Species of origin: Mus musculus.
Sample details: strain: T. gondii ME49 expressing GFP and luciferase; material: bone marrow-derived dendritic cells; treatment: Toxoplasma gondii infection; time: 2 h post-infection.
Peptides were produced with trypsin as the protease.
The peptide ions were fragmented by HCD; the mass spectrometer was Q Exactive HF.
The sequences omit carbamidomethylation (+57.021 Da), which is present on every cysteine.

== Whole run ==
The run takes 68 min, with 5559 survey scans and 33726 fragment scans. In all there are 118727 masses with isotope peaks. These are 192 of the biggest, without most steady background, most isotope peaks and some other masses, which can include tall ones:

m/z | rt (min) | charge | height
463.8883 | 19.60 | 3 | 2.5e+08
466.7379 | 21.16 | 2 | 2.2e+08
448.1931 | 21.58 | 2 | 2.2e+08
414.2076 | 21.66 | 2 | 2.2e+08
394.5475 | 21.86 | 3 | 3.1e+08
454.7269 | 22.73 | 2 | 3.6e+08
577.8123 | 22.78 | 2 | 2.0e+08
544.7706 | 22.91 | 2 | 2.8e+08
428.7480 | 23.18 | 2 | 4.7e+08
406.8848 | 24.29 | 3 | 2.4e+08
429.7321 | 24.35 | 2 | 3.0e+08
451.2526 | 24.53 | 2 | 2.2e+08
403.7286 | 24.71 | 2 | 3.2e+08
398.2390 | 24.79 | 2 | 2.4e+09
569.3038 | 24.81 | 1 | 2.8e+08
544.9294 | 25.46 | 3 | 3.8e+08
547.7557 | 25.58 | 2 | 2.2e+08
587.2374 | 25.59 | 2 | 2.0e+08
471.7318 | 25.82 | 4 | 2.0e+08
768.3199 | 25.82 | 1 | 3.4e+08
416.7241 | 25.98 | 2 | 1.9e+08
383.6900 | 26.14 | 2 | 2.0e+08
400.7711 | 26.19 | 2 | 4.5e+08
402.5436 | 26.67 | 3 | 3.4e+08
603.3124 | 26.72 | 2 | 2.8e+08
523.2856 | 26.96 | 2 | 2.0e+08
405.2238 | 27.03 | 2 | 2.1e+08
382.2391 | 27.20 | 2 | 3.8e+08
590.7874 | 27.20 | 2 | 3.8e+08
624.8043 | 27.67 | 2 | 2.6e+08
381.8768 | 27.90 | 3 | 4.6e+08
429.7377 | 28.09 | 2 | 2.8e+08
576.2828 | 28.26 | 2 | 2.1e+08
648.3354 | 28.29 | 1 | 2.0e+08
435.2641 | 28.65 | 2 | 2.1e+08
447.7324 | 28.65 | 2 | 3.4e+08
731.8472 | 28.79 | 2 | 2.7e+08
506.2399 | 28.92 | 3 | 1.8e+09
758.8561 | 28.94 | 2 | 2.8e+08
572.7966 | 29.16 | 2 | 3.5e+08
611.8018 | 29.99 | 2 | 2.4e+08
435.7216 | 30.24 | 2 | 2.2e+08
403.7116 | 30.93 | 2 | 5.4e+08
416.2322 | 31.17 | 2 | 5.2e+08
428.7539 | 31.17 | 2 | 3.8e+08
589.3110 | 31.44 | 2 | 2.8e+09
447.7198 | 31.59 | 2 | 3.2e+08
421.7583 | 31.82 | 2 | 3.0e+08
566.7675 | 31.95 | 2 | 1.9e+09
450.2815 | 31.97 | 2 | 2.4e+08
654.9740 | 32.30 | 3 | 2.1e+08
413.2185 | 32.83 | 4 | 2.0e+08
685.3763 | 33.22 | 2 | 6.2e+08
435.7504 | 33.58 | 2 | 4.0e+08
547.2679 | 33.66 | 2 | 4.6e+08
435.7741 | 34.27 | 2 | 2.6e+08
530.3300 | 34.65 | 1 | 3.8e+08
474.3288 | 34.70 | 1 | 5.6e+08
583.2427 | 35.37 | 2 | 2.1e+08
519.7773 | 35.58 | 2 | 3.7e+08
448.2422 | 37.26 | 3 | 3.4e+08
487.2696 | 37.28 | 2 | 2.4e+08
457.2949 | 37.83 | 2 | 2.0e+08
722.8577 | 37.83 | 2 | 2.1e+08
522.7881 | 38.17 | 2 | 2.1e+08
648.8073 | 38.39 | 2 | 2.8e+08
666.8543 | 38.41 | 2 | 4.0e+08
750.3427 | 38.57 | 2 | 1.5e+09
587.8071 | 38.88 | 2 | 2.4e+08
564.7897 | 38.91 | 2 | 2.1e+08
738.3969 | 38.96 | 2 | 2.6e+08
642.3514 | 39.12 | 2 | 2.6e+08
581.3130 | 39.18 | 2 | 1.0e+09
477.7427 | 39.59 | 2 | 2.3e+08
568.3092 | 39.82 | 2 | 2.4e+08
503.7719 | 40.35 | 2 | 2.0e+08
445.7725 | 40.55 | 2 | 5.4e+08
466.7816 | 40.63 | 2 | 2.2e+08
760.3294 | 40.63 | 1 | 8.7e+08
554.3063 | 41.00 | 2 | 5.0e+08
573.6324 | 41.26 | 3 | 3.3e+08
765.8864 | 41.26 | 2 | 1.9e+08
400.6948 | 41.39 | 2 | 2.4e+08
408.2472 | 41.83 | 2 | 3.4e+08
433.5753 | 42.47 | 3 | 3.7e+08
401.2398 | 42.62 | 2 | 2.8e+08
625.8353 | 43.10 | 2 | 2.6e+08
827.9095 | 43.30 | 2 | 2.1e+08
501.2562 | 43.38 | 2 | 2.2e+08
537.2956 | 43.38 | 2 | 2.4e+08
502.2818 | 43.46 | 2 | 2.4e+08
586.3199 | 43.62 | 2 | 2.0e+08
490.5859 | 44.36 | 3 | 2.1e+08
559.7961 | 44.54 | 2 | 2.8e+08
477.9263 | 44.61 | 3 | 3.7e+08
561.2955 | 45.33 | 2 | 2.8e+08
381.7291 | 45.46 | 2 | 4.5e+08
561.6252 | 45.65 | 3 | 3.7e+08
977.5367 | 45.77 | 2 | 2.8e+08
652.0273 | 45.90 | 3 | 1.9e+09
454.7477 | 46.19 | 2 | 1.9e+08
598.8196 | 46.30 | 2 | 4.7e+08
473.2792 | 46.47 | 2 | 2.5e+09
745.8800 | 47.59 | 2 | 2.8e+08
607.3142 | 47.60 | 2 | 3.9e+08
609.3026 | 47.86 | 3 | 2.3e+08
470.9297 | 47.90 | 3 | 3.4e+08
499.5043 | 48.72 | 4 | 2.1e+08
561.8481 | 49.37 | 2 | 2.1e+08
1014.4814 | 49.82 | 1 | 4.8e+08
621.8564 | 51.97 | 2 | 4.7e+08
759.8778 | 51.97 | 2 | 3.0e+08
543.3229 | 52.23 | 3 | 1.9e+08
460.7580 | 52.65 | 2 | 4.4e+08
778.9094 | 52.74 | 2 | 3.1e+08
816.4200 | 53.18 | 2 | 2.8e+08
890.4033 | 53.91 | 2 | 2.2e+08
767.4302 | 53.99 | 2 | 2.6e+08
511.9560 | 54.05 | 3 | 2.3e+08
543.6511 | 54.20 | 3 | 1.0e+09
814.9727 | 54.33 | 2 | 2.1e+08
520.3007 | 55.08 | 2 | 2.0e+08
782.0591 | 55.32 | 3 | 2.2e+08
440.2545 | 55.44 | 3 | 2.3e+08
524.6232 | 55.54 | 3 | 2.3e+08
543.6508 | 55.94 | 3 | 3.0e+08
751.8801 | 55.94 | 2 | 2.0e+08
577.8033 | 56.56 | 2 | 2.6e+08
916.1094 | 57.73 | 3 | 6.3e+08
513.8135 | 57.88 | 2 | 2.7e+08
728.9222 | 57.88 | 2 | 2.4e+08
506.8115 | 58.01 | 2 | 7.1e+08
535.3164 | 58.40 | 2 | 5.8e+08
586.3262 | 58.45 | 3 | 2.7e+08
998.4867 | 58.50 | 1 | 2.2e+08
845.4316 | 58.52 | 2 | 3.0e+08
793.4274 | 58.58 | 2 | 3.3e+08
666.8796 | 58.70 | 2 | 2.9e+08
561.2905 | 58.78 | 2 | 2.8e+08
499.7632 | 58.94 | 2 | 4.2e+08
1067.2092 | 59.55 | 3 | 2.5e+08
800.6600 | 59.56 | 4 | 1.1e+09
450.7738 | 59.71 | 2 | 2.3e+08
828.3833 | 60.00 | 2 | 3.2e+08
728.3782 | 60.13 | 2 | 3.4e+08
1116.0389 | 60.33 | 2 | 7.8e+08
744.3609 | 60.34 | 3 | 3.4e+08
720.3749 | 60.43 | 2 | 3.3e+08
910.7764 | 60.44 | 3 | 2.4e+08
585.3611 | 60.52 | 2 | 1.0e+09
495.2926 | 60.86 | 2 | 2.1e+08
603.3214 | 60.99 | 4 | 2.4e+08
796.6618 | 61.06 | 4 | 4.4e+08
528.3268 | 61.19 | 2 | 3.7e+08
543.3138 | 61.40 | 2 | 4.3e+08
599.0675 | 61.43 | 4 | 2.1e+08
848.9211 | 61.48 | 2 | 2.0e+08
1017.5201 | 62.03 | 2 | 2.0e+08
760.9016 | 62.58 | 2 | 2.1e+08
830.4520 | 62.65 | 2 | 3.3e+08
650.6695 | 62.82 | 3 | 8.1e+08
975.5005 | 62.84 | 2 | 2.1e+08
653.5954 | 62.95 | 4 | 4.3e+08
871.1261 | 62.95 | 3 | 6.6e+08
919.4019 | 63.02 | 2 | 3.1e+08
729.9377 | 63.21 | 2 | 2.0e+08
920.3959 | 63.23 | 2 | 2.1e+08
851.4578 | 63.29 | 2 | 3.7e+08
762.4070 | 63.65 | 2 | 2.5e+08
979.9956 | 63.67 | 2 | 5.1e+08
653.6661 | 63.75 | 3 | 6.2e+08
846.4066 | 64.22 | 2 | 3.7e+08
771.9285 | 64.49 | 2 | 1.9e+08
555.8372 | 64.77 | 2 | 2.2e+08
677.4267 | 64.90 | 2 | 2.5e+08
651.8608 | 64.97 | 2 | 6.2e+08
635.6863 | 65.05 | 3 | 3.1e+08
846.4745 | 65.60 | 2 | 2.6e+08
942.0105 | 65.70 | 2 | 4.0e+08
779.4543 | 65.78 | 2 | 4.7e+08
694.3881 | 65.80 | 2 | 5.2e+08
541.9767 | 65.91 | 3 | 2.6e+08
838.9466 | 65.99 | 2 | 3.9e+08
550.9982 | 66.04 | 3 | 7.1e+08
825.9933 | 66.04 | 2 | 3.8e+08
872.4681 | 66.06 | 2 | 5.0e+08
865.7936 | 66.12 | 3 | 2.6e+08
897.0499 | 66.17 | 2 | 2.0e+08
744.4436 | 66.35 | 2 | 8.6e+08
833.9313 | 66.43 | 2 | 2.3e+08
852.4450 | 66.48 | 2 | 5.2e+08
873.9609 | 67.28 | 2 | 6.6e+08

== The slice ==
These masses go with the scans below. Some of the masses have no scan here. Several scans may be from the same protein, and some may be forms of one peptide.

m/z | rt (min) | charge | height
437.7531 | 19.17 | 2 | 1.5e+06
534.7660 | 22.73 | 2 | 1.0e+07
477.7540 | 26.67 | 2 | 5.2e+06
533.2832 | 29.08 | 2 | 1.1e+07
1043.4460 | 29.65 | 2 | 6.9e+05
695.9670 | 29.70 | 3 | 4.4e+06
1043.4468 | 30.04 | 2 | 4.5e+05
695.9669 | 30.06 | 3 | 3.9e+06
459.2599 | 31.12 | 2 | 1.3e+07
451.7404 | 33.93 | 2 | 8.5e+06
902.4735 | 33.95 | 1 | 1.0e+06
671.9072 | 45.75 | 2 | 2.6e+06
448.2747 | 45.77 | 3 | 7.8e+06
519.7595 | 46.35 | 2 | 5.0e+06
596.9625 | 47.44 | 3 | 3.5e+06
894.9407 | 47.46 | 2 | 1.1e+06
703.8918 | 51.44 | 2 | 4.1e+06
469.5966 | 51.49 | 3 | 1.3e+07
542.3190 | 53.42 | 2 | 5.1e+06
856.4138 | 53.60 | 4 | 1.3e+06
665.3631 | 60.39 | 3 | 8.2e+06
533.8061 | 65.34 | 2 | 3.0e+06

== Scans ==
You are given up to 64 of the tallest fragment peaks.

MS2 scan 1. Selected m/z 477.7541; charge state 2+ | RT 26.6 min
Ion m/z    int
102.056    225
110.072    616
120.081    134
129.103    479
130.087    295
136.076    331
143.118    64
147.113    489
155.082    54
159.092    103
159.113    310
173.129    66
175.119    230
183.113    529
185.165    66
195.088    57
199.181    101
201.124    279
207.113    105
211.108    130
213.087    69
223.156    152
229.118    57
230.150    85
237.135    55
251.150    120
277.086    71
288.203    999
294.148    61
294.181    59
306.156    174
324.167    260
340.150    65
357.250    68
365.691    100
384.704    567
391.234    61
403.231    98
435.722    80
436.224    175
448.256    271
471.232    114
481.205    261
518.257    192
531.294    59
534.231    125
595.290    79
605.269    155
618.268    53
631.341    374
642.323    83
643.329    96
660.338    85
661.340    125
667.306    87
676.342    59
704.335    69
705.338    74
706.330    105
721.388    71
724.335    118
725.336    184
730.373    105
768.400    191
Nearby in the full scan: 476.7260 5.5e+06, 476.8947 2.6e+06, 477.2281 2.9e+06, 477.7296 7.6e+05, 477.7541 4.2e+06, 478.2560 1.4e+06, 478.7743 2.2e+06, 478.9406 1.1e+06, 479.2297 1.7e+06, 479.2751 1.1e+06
Peak annotations:
- H immonium, 110.072
- a2, 159.113
- y1, 175.119
- y2, 288.203
- b3-H2O, 306.156
- b3, 324.167
- y6++, 384.704
- y3, 403.231
- int HIDD, 481.205
- y4, 518.257
- y5, 631.341
- b6, 667.306
- y6, 768.400
Best match: SVHIDDLR - very strong, 99%
Likely co-fragmented peptide: EVEM[Oxidation]GPFK [z=2] - y1 147.113, b2 229.118, y2 294.181, y3 391.234, y4 448.256, y5 595.290, y6 724.335

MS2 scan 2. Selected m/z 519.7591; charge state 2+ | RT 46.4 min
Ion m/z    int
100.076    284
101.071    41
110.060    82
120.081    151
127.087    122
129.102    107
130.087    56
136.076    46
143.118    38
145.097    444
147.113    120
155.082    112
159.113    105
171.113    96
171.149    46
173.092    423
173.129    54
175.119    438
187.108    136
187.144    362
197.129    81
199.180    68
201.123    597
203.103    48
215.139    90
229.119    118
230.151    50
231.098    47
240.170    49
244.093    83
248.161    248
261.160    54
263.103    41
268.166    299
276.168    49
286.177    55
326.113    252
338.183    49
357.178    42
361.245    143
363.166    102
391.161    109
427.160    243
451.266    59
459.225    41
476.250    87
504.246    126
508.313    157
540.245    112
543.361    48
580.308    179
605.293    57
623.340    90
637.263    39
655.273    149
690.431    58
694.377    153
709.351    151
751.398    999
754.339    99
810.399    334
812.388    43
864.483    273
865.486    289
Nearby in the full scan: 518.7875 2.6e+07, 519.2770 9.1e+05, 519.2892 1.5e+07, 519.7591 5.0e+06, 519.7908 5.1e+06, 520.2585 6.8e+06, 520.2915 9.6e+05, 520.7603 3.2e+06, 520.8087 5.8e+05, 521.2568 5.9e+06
Peak annotations:
- Y immonium, 136.076
- y1, 175.119
- a2, 201.123
- b2, 229.119
- y2, 338.183
- y3, 451.266
- y4, 580.308
- y5, 709.351
- y6, 810.399
Best match: DLTEELYR - very strong, 99%

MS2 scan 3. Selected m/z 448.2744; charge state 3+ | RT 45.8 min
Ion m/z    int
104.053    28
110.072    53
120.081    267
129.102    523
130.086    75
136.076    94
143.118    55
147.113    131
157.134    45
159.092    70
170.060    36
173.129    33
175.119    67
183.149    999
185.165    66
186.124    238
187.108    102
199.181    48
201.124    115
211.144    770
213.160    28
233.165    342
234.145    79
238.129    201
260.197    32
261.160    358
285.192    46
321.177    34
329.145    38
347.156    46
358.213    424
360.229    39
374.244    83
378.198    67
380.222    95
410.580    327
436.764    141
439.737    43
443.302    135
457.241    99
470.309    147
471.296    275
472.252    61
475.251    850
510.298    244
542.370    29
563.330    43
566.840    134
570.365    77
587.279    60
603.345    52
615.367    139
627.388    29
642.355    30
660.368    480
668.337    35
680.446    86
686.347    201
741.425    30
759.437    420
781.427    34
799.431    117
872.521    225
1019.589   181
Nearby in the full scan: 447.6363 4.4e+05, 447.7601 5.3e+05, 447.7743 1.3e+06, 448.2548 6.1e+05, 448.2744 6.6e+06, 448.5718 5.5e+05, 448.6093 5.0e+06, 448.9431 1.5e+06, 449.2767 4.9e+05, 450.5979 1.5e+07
Peak annotations:
- F immonium, 120.081
- y1-H2O, 129.102
- y1-NH3, 130.086
- y1, 147.113
- a2, 183.149
- int LV-CO, 185.165
- int GK, 186.124
- b2, 211.144
- int LV, 213.160
- int LF-CO, 233.165
- y2, 234.145
- y5++, 238.129
- int LF, 261.160
- int VGK, 285.192
- y3, 321.177
- int PGSS, 329.145
- int PLF, 358.213
- int FLV, 360.229
- int LFL, 374.244
- y4, 378.198
- y8++, 380.222
- y12+++, 410.580
- y9++, 436.764
- a4, 443.302
- y5-H2O, 457.241
- b4, 471.296
- y5, 475.251
- y10++, 510.298
- y11++, 566.840
- int PLFLV, 570.365
- y6, 603.345
- y12++, 615.367
- int PLFLVG, 627.388
- y7-H2O, 642.355
- y7, 660.368
- y8-H2O, 741.425
- y8, 759.437
- y9, 872.521
- y10, 1019.589
Best match: IPLFLVGKPGSSK - very strong, 99%

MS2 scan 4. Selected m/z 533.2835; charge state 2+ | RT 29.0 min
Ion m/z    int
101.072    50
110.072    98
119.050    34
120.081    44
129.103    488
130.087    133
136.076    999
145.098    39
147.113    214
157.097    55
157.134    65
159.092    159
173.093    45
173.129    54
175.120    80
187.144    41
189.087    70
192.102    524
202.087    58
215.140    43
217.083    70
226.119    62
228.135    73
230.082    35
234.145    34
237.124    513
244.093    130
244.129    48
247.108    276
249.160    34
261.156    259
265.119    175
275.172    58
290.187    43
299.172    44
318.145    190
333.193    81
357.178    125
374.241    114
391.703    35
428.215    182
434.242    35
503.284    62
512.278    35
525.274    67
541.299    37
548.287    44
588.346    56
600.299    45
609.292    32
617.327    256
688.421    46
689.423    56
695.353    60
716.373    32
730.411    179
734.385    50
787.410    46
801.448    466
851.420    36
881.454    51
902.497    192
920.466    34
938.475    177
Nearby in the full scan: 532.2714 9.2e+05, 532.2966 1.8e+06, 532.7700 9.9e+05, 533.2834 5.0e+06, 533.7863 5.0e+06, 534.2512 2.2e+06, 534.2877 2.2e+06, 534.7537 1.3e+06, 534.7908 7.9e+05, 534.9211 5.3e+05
Peak annotations:
- y1-H2O, 129.103
- y1-NH3, 130.087
- Y immonium, 136.076
- int TA-CO, 145.098
- y1, 147.113
- int TA, 173.093
- int IN, 228.135
- a2, 237.124
- int NE, 244.093
- y2-NH3, 244.129
- b2-H2O, 247.108
- y2, 261.156
- b2, 265.119
- int AIN, 299.172
- b3-H2O, 318.145
- int INE, 357.178
- y3, 374.241
- int AINE, 428.215
- y4, 503.284
- y5-NH3, 600.299
- y5, 617.327
- y6, 730.411
- y7, 801.448
- y8, 902.497
Best match: YTAINEINK - very strong, 99%

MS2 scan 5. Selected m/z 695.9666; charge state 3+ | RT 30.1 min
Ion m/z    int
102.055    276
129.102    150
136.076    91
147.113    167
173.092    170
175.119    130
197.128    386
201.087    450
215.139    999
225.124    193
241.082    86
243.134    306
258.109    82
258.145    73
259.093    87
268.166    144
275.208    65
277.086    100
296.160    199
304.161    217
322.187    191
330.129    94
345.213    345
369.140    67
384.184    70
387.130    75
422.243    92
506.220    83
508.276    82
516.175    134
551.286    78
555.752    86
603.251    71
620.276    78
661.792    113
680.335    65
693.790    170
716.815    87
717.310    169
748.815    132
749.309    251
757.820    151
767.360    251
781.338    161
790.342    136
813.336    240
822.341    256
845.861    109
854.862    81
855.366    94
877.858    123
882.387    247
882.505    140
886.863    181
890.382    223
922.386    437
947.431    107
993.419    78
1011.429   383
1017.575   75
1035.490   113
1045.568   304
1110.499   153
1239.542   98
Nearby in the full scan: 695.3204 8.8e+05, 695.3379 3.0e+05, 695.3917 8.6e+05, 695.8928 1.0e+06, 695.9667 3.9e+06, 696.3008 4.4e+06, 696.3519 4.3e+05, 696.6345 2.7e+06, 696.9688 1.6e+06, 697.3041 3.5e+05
Peak annotations:
- a1, 102.055
- y1-H2O, 129.102
- y1, 147.113
- int AE-CO, 173.092
- int AE, 201.087
- a2, 215.139
- b2-H2O, 225.124
- int EE-H2O, 241.082
- b2, 243.134
- int EQ, 258.109
- int EE, 259.093
- y2, 275.208
- int M[Oxidation]E, 277.086
- b3-H2O, 296.160
- int AEE, 330.129
- y6++, 384.184
- y3, 422.243
- y8++, 506.220
- y4, 551.286
- y9++, 555.752
- y10++, 620.276
- y11-CH4SO++, 661.792
- y11++, 693.790
- y12-H2O++, 748.815
- y12-NH3++, 749.309
- y12++, 757.820
- y6, 767.360
- y13-CH4SO++, 790.342
- y13-H2O++, 813.336
- y13++, 822.341
- y14-CH4SO++, 854.862
- y14-CH4SO++ M+1, 855.366
- y14-H2O++, 877.858
- y7, 882.387
- y14++, 886.863
- y15-CH4SO++, 890.382
- y15++, 922.386
- y8-CH4SO, 947.431
- y8-H2O, 993.419
- y8, 1011.429
- y9, 1110.499
- y10, 1239.542
Best match: ELAEEQM[Oxidation]EVEDSEEM[Oxidation]KK - very strong, 99%
Likely co-fragmented peptide: RVEPTVTVYPTK [z=2] - y3 345.213, y4 508.276, b8 882.505, b9 1045.568

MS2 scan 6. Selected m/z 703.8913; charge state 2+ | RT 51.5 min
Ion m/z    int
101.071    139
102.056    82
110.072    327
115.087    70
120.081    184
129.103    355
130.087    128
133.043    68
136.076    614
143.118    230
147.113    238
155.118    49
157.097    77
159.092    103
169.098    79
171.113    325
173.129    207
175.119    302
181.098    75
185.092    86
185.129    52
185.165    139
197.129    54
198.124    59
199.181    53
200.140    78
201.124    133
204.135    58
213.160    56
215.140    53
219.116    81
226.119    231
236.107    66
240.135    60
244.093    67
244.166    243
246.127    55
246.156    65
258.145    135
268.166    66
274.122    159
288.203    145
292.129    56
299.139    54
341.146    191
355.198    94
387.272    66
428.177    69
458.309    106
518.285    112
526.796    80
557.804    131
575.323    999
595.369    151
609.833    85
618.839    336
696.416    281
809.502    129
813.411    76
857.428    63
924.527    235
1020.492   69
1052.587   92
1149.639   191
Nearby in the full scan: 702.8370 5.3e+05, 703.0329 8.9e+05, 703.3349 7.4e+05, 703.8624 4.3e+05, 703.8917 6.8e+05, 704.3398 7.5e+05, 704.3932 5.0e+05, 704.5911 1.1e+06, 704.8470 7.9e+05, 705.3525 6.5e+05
Peak annotations:
- Q immonium, 101.071
- H immonium, 110.072
- a2, 143.118
- int SP-CO, 157.097
- b2, 171.113
- int LS-CO, 173.129
- y1, 175.119
- int SP, 185.092
- int VL-CO, 185.165
- int IT-H2O, 197.129
- int PQ-CO, 198.124
- int LS, 201.124
- int VL, 213.160
- int IT, 215.140
- int PQ, 226.119
- b3-H2O, 240.135
- int QD, 244.093
- b3, 258.145
- y2, 288.203
- int PQD, 341.146
- b4, 355.198
- y3, 387.272
- int SPQD, 428.177
- y4, 458.309
- y9-NH3++, 518.285
- y9++, 526.796
- y10++, 575.323
- y5, 595.369
- y11-H2O++, 609.833
- y11++, 618.839
- y6, 696.416
- y7, 809.502
- y8, 924.527
- y9, 1052.587
- y10, 1149.639
Best match: GLSPQDITHAVLR - very strong, 99%

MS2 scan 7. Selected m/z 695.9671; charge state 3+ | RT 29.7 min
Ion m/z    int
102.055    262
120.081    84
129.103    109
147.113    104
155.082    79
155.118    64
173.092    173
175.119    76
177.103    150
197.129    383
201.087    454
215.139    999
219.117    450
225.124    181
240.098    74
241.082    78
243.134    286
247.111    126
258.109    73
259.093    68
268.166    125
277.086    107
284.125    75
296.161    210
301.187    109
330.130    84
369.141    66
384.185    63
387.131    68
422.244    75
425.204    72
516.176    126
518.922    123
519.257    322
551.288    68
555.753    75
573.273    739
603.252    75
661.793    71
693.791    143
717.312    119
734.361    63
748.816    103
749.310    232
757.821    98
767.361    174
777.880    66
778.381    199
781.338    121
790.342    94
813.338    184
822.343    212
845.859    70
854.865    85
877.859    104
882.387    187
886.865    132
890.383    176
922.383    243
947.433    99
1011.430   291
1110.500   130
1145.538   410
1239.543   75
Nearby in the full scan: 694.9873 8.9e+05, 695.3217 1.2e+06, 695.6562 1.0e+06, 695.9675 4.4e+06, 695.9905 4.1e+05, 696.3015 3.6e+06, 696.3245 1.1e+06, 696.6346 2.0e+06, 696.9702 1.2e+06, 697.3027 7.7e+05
The same precursor as scan 5 and at about the same time. Shared peaks include that scan's y9, y9++, y10, y11++, y12++, y13++, y14++ and y15++.
Peak annotations:
- a1, 102.055
- y1-H2O, 129.103
- y1, 147.113
- int AE-CO, 173.092
- int AE, 201.087
- a2, 215.139
- b2-H2O, 225.124
- int EQ-H2O, 240.098
- int EE-H2O, 241.082
- b2, 243.134
- int EQ, 258.109
- int EE, 259.093
- int M[Oxidation]E, 277.086
- b3-H2O, 296.161
- int AEE, 330.130
- y6++, 384.185
- y3, 422.244
- b4-H2O, 425.204
- y4, 551.288
- y9++, 555.753
- y11-CH4SO++, 661.793
- y11++, 693.791
- y12-H2O++, 748.816
- y12-NH3++, 749.310
- y12++, 757.821
- y6, 767.361
- y13-CH4SO++, 790.342
- y13-H2O++, 813.338
- y13++, 822.343
- y14-CH4SO++, 854.865
- y14-H2O++, 877.859
- y7, 882.387
- y14++, 886.865
- y15-CH4SO++, 890.383
- y15++, 922.383
- y8-CH4SO, 947.433
- y8, 1011.430
- y9, 1110.500
- y10, 1239.543
Best match: ELAEEQM[Oxidation]EVEDSEEM[Oxidation]KK - very strong, 99%

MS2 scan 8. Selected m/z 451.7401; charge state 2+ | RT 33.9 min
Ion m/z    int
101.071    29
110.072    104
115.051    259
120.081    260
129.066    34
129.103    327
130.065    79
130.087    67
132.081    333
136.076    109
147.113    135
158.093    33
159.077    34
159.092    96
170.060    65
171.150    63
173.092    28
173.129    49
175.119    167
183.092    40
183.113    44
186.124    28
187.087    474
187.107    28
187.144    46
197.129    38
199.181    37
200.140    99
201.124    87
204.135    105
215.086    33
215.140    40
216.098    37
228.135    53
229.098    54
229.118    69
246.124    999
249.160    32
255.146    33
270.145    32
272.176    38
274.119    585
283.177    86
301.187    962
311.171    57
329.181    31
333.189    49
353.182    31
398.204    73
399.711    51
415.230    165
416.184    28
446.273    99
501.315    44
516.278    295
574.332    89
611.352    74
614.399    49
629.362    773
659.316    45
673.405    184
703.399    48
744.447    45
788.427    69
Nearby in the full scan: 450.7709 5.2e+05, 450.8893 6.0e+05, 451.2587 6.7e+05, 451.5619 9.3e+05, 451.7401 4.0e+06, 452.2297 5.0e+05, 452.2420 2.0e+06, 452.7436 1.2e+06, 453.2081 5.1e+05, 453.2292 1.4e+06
Peak annotations:
- y1-H2O, 129.103
- y1-NH3, 130.087
- y1, 147.113
- W immonium, 159.092
- y2-H2O, 186.124
- y2-NH3, 187.107
- int LT-CO, 187.144
- int LT-H2O, 197.129
- y2, 204.135
- int LT, 215.140
- int TN, 216.098
- a2, 246.124
- b2, 274.119
- y3-H2O, 283.177
- y3, 301.187
- int LTN-H2O, 311.171
- int LTN, 329.181
- y4-NH3, 398.204
- y7-NH3++, 399.711
- y4, 415.230
- y5, 516.278
- y6-H2O, 611.352
- y6, 629.362
Best match: SWLTNPGK - very strong, 99%

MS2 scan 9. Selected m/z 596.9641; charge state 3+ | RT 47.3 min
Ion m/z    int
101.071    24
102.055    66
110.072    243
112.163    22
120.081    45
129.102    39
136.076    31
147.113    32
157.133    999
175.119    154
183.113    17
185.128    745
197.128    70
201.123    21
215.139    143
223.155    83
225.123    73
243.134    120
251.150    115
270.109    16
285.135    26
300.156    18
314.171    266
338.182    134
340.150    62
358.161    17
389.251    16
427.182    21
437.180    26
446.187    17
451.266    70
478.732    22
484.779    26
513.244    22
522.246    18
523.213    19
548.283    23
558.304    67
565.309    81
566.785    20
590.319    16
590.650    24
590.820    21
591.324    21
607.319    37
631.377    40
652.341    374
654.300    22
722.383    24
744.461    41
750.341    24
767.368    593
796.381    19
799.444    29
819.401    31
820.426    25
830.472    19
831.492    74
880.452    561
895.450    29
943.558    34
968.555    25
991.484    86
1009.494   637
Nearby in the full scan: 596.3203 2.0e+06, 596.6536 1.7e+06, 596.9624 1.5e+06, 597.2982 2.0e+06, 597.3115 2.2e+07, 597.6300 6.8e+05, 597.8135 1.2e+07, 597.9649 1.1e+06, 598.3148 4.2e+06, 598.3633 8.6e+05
Peak annotations:
- Q immonium, 101.071
- H immonium, 110.072
- y1-H2O, 129.102
- Y immonium, 136.076
- y1, 147.113
- b7-H2O++, 437.180
- b7++, 446.187
- y4, 558.304
- y6, 799.444
Best match: HYLDM[Oxidation]NTVLQPWQK - strong, 85% / something else - very weak, 15%
Likely co-fragmented peptide: ALELDSNLYR [z=2] - y1 175.119, b2 185.128, b3 314.171, y2 338.182, y3 451.266, y4 565.309, y5 652.341, y6 767.368, y7 880.452, y8 1009.494

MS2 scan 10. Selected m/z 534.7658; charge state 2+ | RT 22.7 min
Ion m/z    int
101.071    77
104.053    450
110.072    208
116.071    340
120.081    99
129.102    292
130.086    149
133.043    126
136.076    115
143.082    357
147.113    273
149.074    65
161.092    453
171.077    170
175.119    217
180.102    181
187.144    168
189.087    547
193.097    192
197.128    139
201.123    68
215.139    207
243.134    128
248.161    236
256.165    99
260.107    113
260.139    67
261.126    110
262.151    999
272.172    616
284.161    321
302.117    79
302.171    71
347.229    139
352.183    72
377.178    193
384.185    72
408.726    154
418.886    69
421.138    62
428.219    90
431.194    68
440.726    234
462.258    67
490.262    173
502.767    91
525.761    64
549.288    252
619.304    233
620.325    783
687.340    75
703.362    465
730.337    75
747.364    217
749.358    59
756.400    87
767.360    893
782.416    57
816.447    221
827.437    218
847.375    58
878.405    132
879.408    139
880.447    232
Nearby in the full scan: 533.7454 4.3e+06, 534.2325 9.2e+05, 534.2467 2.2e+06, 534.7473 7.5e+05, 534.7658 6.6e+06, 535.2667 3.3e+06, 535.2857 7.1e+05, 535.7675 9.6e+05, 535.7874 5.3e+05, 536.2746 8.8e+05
Peak annotations:
- M immonium, 104.053
- y1-H2O, 129.102
- y1-NH3, 130.086
- y1, 147.113
- a2, 161.092
- b2-H2O, 171.077
- int TI-CO, 187.144
- b2, 189.087
- int TI-H2O, 197.128
- int VT, 201.123
- int TI, 215.139
- y2, 248.161
- int IM[Oxidation], 261.126
- b3-H2O, 284.161
- b3, 302.171
- y3, 347.229
- y7-CH4SO++, 352.183
- y7++, 384.185
- y8-CH4SO++, 408.726
- int M[Oxidation]ASD, 421.138
- b4-H2O, 431.194
- y8++, 440.726
- y4, 462.258
- parent-CH4SO++, 502.767
- parent-H2O++, 525.761
- y5, 549.288
- y6, 620.325
- y7-CH4SO, 703.362
- y7, 767.360
- y8-CH4SO, 816.447
- y8, 880.447
Best match: STIM[Oxidation]ASDVTK - very strong, 99%

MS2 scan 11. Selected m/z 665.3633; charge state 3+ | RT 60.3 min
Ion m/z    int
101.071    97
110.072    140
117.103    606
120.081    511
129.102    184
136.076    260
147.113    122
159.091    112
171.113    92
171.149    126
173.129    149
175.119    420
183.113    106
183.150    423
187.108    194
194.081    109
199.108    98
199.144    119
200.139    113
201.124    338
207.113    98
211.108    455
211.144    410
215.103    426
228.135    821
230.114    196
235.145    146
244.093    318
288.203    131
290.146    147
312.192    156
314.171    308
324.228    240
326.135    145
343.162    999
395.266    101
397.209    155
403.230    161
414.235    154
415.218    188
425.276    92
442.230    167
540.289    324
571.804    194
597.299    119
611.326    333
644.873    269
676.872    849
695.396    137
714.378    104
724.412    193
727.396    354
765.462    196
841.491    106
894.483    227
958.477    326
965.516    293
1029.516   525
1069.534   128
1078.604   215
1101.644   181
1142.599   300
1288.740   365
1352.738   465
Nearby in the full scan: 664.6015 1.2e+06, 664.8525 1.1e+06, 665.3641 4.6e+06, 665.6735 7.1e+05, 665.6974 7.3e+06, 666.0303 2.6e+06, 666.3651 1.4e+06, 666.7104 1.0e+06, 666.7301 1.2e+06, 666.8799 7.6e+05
Peak annotations:
- Q immonium, 101.071
- H immonium, 110.072
- int TP-CO, 171.113
- int VV-CO, 171.149
- int VT-CO, 173.129
- y1, 175.119
- int VT-H2O, 183.113
- int PI-CO, 183.150
- int DV-CO, 187.108
- int TP, 199.108
- int VV, 199.144
- a2, 200.139
- int VT, 201.124
- b2-NH3, 211.108
- int PI, 211.144
- int DV, 215.103
- b2, 228.135
- int QD, 244.093
- y2, 290.146
- int TPI, 312.192
- int DVV, 314.171
- int PIL, 324.228
- b3-NH3, 326.135
- b3, 343.162
- int PILA, 395.266
- y3, 403.230
- a4, 414.235
- int DVVT, 415.218
- int TPIL, 425.276
- b4, 442.230
- y4, 540.289
- y10++, 571.804
- y5, 611.326
- y12-CH4SO++, 644.873
- y12++, 676.872
- y13-CH4SO++, 695.396
- y6, 724.412
- y13++, 727.396
- y8-CH4SO, 894.483
- y8, 958.477
- y9-CH4SO, 965.516
- y9, 1029.516
- y10-CH4SO, 1078.604
- y10, 1142.599
- y12-CH4SO, 1288.740
- y12, 1352.738
Best match: VQDVVTPILASM[Oxidation]IAHIDR - very strong, 99%

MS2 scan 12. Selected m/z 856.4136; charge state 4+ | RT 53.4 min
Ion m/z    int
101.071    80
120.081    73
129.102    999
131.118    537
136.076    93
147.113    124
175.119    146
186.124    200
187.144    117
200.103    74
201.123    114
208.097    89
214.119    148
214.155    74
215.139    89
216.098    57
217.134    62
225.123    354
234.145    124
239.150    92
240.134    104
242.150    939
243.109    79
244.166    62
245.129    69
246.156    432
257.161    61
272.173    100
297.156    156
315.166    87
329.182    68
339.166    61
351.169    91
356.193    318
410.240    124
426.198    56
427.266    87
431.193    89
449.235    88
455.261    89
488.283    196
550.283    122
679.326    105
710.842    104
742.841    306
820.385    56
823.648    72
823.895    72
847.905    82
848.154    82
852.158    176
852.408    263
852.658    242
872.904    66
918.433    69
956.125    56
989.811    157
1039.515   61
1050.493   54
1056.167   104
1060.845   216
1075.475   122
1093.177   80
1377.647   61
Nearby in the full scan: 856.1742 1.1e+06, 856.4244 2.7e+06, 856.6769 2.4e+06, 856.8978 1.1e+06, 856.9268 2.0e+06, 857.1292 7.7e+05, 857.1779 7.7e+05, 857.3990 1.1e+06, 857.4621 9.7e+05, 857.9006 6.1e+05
Peak annotations:
- Q immonium, 101.071
- F immonium, 120.081
- y1-H2O, 129.102
- y1, 147.113
- a2, 214.155
- y4++, 225.123
- y2, 234.145
- b2, 242.150
- int NVT-H2O, 297.156
- int NVT, 315.166
- b3-NH3, 339.166
- b3, 356.193
- a4, 427.266
- y4, 449.235
- b4, 455.261
- y5, 550.283
- y6, 679.326
- parent-NH3++++, 852.158
- parent-NH3++++ M+1, 852.408
- parent-NH3++++ M+2, 852.658
- y18++, 1075.475
- y23++, 1377.647
Best match: LQNVTISQ[Deamidated]LFKPEDKPEQEEM[Oxidation]EIETSQSK - moderate, 65% / LQNVTISQLFKPEDKPEQEEM[Oxidation]EIETSQSK at M+1 - very weak, 20% / something else - very weak, 15%
A deamidated peptide is hard to tell from a heavier isotope of the unmodified one.

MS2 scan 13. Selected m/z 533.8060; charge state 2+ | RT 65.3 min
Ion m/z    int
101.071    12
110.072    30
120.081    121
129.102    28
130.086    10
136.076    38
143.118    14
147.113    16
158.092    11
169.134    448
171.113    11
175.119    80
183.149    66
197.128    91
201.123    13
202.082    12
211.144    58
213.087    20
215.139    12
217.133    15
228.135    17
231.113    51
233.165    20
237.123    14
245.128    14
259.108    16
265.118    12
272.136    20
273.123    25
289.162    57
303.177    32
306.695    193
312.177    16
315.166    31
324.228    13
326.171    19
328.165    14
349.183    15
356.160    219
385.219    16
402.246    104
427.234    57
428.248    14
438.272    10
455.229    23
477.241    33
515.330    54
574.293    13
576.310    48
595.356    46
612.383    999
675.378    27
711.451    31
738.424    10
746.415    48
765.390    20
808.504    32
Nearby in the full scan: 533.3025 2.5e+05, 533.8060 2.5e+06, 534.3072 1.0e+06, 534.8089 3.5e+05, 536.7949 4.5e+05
Peak annotations:
- Q immonium, 101.071
- F immonium, 120.081
- y1-NH3, 158.092
- int PV-CO, 169.134
- y1, 175.119
- int PL-CO, 183.149
- int PV, 197.128
- int PL, 211.144
- int FP-CO, 217.133
- int IN, 228.135
- a2, 231.113
- int FP, 245.128
- b2, 259.108
- y2-NH3, 272.136
- y2, 289.162
- y5++, 306.695
- int PLI, 324.228
- a3, 328.165
- b3, 356.160
- y3-NH3, 385.219
- y3, 402.246
- a4, 427.234
- int PLIN, 438.272
- b4, 455.229
- y4, 515.330
- y5-NH3, 595.356
- y5, 612.383
- y6, 711.451
- y7, 808.504
Best match: [Gln->pyro-Glu]-QFPVPLINR - very strong, 99%

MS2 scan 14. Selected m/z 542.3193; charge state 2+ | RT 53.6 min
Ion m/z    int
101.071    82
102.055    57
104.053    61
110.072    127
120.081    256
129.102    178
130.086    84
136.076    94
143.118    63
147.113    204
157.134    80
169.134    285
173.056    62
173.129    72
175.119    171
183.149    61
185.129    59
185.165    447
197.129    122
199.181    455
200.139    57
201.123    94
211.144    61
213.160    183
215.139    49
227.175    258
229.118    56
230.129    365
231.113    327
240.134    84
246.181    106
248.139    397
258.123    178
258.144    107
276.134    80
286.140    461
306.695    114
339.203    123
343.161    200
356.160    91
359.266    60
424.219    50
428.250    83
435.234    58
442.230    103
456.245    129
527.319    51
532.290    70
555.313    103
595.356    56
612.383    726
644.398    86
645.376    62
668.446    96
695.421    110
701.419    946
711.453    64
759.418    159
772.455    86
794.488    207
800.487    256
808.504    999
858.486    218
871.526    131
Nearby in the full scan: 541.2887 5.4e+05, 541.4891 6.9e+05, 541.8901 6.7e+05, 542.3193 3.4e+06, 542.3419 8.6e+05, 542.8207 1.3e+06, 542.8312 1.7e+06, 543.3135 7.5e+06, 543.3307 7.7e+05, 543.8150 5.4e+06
Compared with scan 13, this peptide measures about 17.03 Da heavier. The peaks in common include scan 13's y1, y5, y5++, y6 and y7. Shifted by that mass: scan 13's b2 to 276.134.
Peak annotations:
- a1, 101.071
- F immonium, 120.081
- y1, 175.119
- a2, 248.139
- b2-H2O, 258.123
- b2, 276.134
- y5++, 306.695
- b3-NH3, 356.160
- y5-NH3, 595.356
- y5, 612.383
- y6, 711.453
- y7, 808.504
Best match: QFPVPLINR - very strong, 99%
Likely co-fragmented peptide: GDLVGGLDIVK [z=2] - y1 147.113, b2 173.056, y2 246.181, b3 286.140, y3 359.266, b5 442.230, y6 644.398, y7 701.419, y8 800.487

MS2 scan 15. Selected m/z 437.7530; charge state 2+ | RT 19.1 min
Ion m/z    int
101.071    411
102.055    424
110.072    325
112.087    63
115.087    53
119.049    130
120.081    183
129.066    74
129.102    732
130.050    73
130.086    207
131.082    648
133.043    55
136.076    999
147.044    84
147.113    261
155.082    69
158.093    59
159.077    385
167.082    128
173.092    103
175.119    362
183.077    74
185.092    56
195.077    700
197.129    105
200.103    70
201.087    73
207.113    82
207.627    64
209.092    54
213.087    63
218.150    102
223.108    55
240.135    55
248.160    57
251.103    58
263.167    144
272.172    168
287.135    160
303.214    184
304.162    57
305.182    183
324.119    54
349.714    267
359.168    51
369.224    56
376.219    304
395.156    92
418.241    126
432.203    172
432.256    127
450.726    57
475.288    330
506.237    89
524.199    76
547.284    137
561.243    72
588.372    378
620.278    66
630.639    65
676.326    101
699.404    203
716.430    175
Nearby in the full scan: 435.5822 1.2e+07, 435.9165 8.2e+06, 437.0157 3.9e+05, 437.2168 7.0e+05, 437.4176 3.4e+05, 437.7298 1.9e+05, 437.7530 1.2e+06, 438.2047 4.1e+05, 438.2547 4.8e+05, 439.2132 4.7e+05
Peak annotations:
- Q immonium, 101.071
- y1-H2O, 129.102
- y1-NH3, 130.086
- a2, 131.082
- y1, 147.113
- b2, 159.077
- y2, 218.150
- b3, 287.135
- y3, 305.182
- y7-H2O++, 349.714
- y4, 376.219
- y5, 475.288
- y6, 588.372
- y7-NH3, 699.404
- y7, 716.430
Best match: SAQLVASAK - very strong, 99%
Likely co-fragmented peptide: SRDFNEECPR [z=3] - y1 175.119, y2 272.172, b3 359.168, y3 432.203, b4 506.237, y4 561.243, b5 620.278

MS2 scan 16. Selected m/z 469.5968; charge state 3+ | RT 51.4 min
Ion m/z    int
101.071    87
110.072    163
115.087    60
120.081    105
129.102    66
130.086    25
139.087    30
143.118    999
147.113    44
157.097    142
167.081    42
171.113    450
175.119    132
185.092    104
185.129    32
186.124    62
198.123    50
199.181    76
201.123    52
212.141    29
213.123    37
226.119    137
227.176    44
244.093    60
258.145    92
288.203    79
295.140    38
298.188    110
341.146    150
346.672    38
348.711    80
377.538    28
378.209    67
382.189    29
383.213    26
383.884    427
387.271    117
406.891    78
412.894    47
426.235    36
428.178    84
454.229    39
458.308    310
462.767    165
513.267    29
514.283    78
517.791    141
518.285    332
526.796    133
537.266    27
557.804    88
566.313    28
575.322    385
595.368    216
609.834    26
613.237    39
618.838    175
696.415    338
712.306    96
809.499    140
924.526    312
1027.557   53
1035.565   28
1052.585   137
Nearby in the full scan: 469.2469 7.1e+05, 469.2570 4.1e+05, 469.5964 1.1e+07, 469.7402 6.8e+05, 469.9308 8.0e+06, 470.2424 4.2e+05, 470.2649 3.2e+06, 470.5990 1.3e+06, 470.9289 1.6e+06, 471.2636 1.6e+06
The same neutral mass as scan 6, in a different charge state and at about the same time. Shared peaks include scan 6's y5, y6, y7, y8, y9, y9++, y10++ and y11++.
Peak annotations:
- Q immonium, 101.071
- H immonium, 110.072
- a2, 143.118
- int SP-CO, 157.097
- int SP-H2O, 167.081
- b2, 171.113
- y1, 175.119
- int SP, 185.092
- int PQ-CO, 198.123
- int LS, 201.123
- int PQ, 226.119
- int QD, 244.093
- b3, 258.145
- y2, 288.203
- y5++, 298.188
- int PQD, 341.146
- y6++, 348.711
- y10+++, 383.884
- y3, 387.271
- y11+++, 412.894
- int LSPQ, 426.235
- int SPQD, 428.178
- int PQDI, 454.229
- y4, 458.308
- y8++, 462.767
- y9-H2O++, 517.791
- y9-NH3++, 518.285
- y9++, 526.796
- y10-H2O++, 566.313
- y10++, 575.322
- y5, 595.368
- y11-H2O++, 609.834
- y11++, 618.838
- y6, 696.415
- y7, 809.499
- y8, 924.526
- y9-NH3, 1035.565
- y9, 1052.585
Best match: GLSPQDITHAVLR - very strong, 99%

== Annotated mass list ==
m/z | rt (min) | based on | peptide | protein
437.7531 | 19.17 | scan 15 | SAQLVASAK | Rnf213
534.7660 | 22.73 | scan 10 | STIM[Oxidation]ASDVTK | Rnf213
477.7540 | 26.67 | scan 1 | SVHIDDLR | Rnf213
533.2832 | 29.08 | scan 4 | YTAINEINK | Rnf213
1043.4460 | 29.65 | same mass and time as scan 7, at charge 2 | ELAEEQM[Oxidation]EVEDSEEM[Oxidation]KK | Rnf213
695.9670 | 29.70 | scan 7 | ELAEEQM[Oxidation]EVEDSEEM[Oxidation]KK | Rnf213
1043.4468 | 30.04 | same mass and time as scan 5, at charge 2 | ELAEEQM[Oxidation]EVEDSEEM[Oxidation]KK | Rnf213
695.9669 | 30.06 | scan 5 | ELAEEQM[Oxidation]EVEDSEEM[Oxidation]KK | Rnf213
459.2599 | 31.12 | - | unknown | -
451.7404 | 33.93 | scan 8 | SWLTNPGK | Rnf213
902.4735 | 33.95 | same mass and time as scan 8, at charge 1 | SWLTNPGK | Rnf213
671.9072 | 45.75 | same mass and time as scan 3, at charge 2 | IPLFLVGKPGSSK | Rnf213
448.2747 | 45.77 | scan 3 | IPLFLVGKPGSSK | Rnf213
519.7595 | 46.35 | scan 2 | DLTEELYR | Rnf213
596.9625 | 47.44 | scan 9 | HYLDM[Oxidation]NTVLQPWQK | Rnf213
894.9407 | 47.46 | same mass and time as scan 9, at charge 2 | HYLDM[Oxidation]NTVLQPWQK | Rnf213
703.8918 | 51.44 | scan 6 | GLSPQDITHAVLR | Rnf213
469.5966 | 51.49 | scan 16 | GLSPQDITHAVLR | Rnf213
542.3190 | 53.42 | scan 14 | QFPVPLINR | Rnf213
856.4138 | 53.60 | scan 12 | LQNVTISQ[Deamidated]LFKPEDKPEQEEM[Oxidation]EIETSQSK (uncertain) | Rnf213
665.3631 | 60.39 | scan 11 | VQDVVTPILASM[Oxidation]IAHIDR | Rnf213
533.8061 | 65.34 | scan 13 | [Gln->pyro-Glu]-QFPVPLINR | Rnf213

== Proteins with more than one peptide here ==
- Scans 1, 2, 3, 4, 5, 6, 7, 8, 9, 10, 11, 12, 13, 14, 15 and 16: 13 peptides of E3 ubiquitin-protein ligase RNF213 (Rnf213, E9Q555). These scans cover residues 2724-2736, 2934-2946, 3119-3127, 3131-3144, 3200-3207, 3323-3330, 3346-3363, 3398-3405, 3407-3462 and 3574-3591 of its 5148 residues.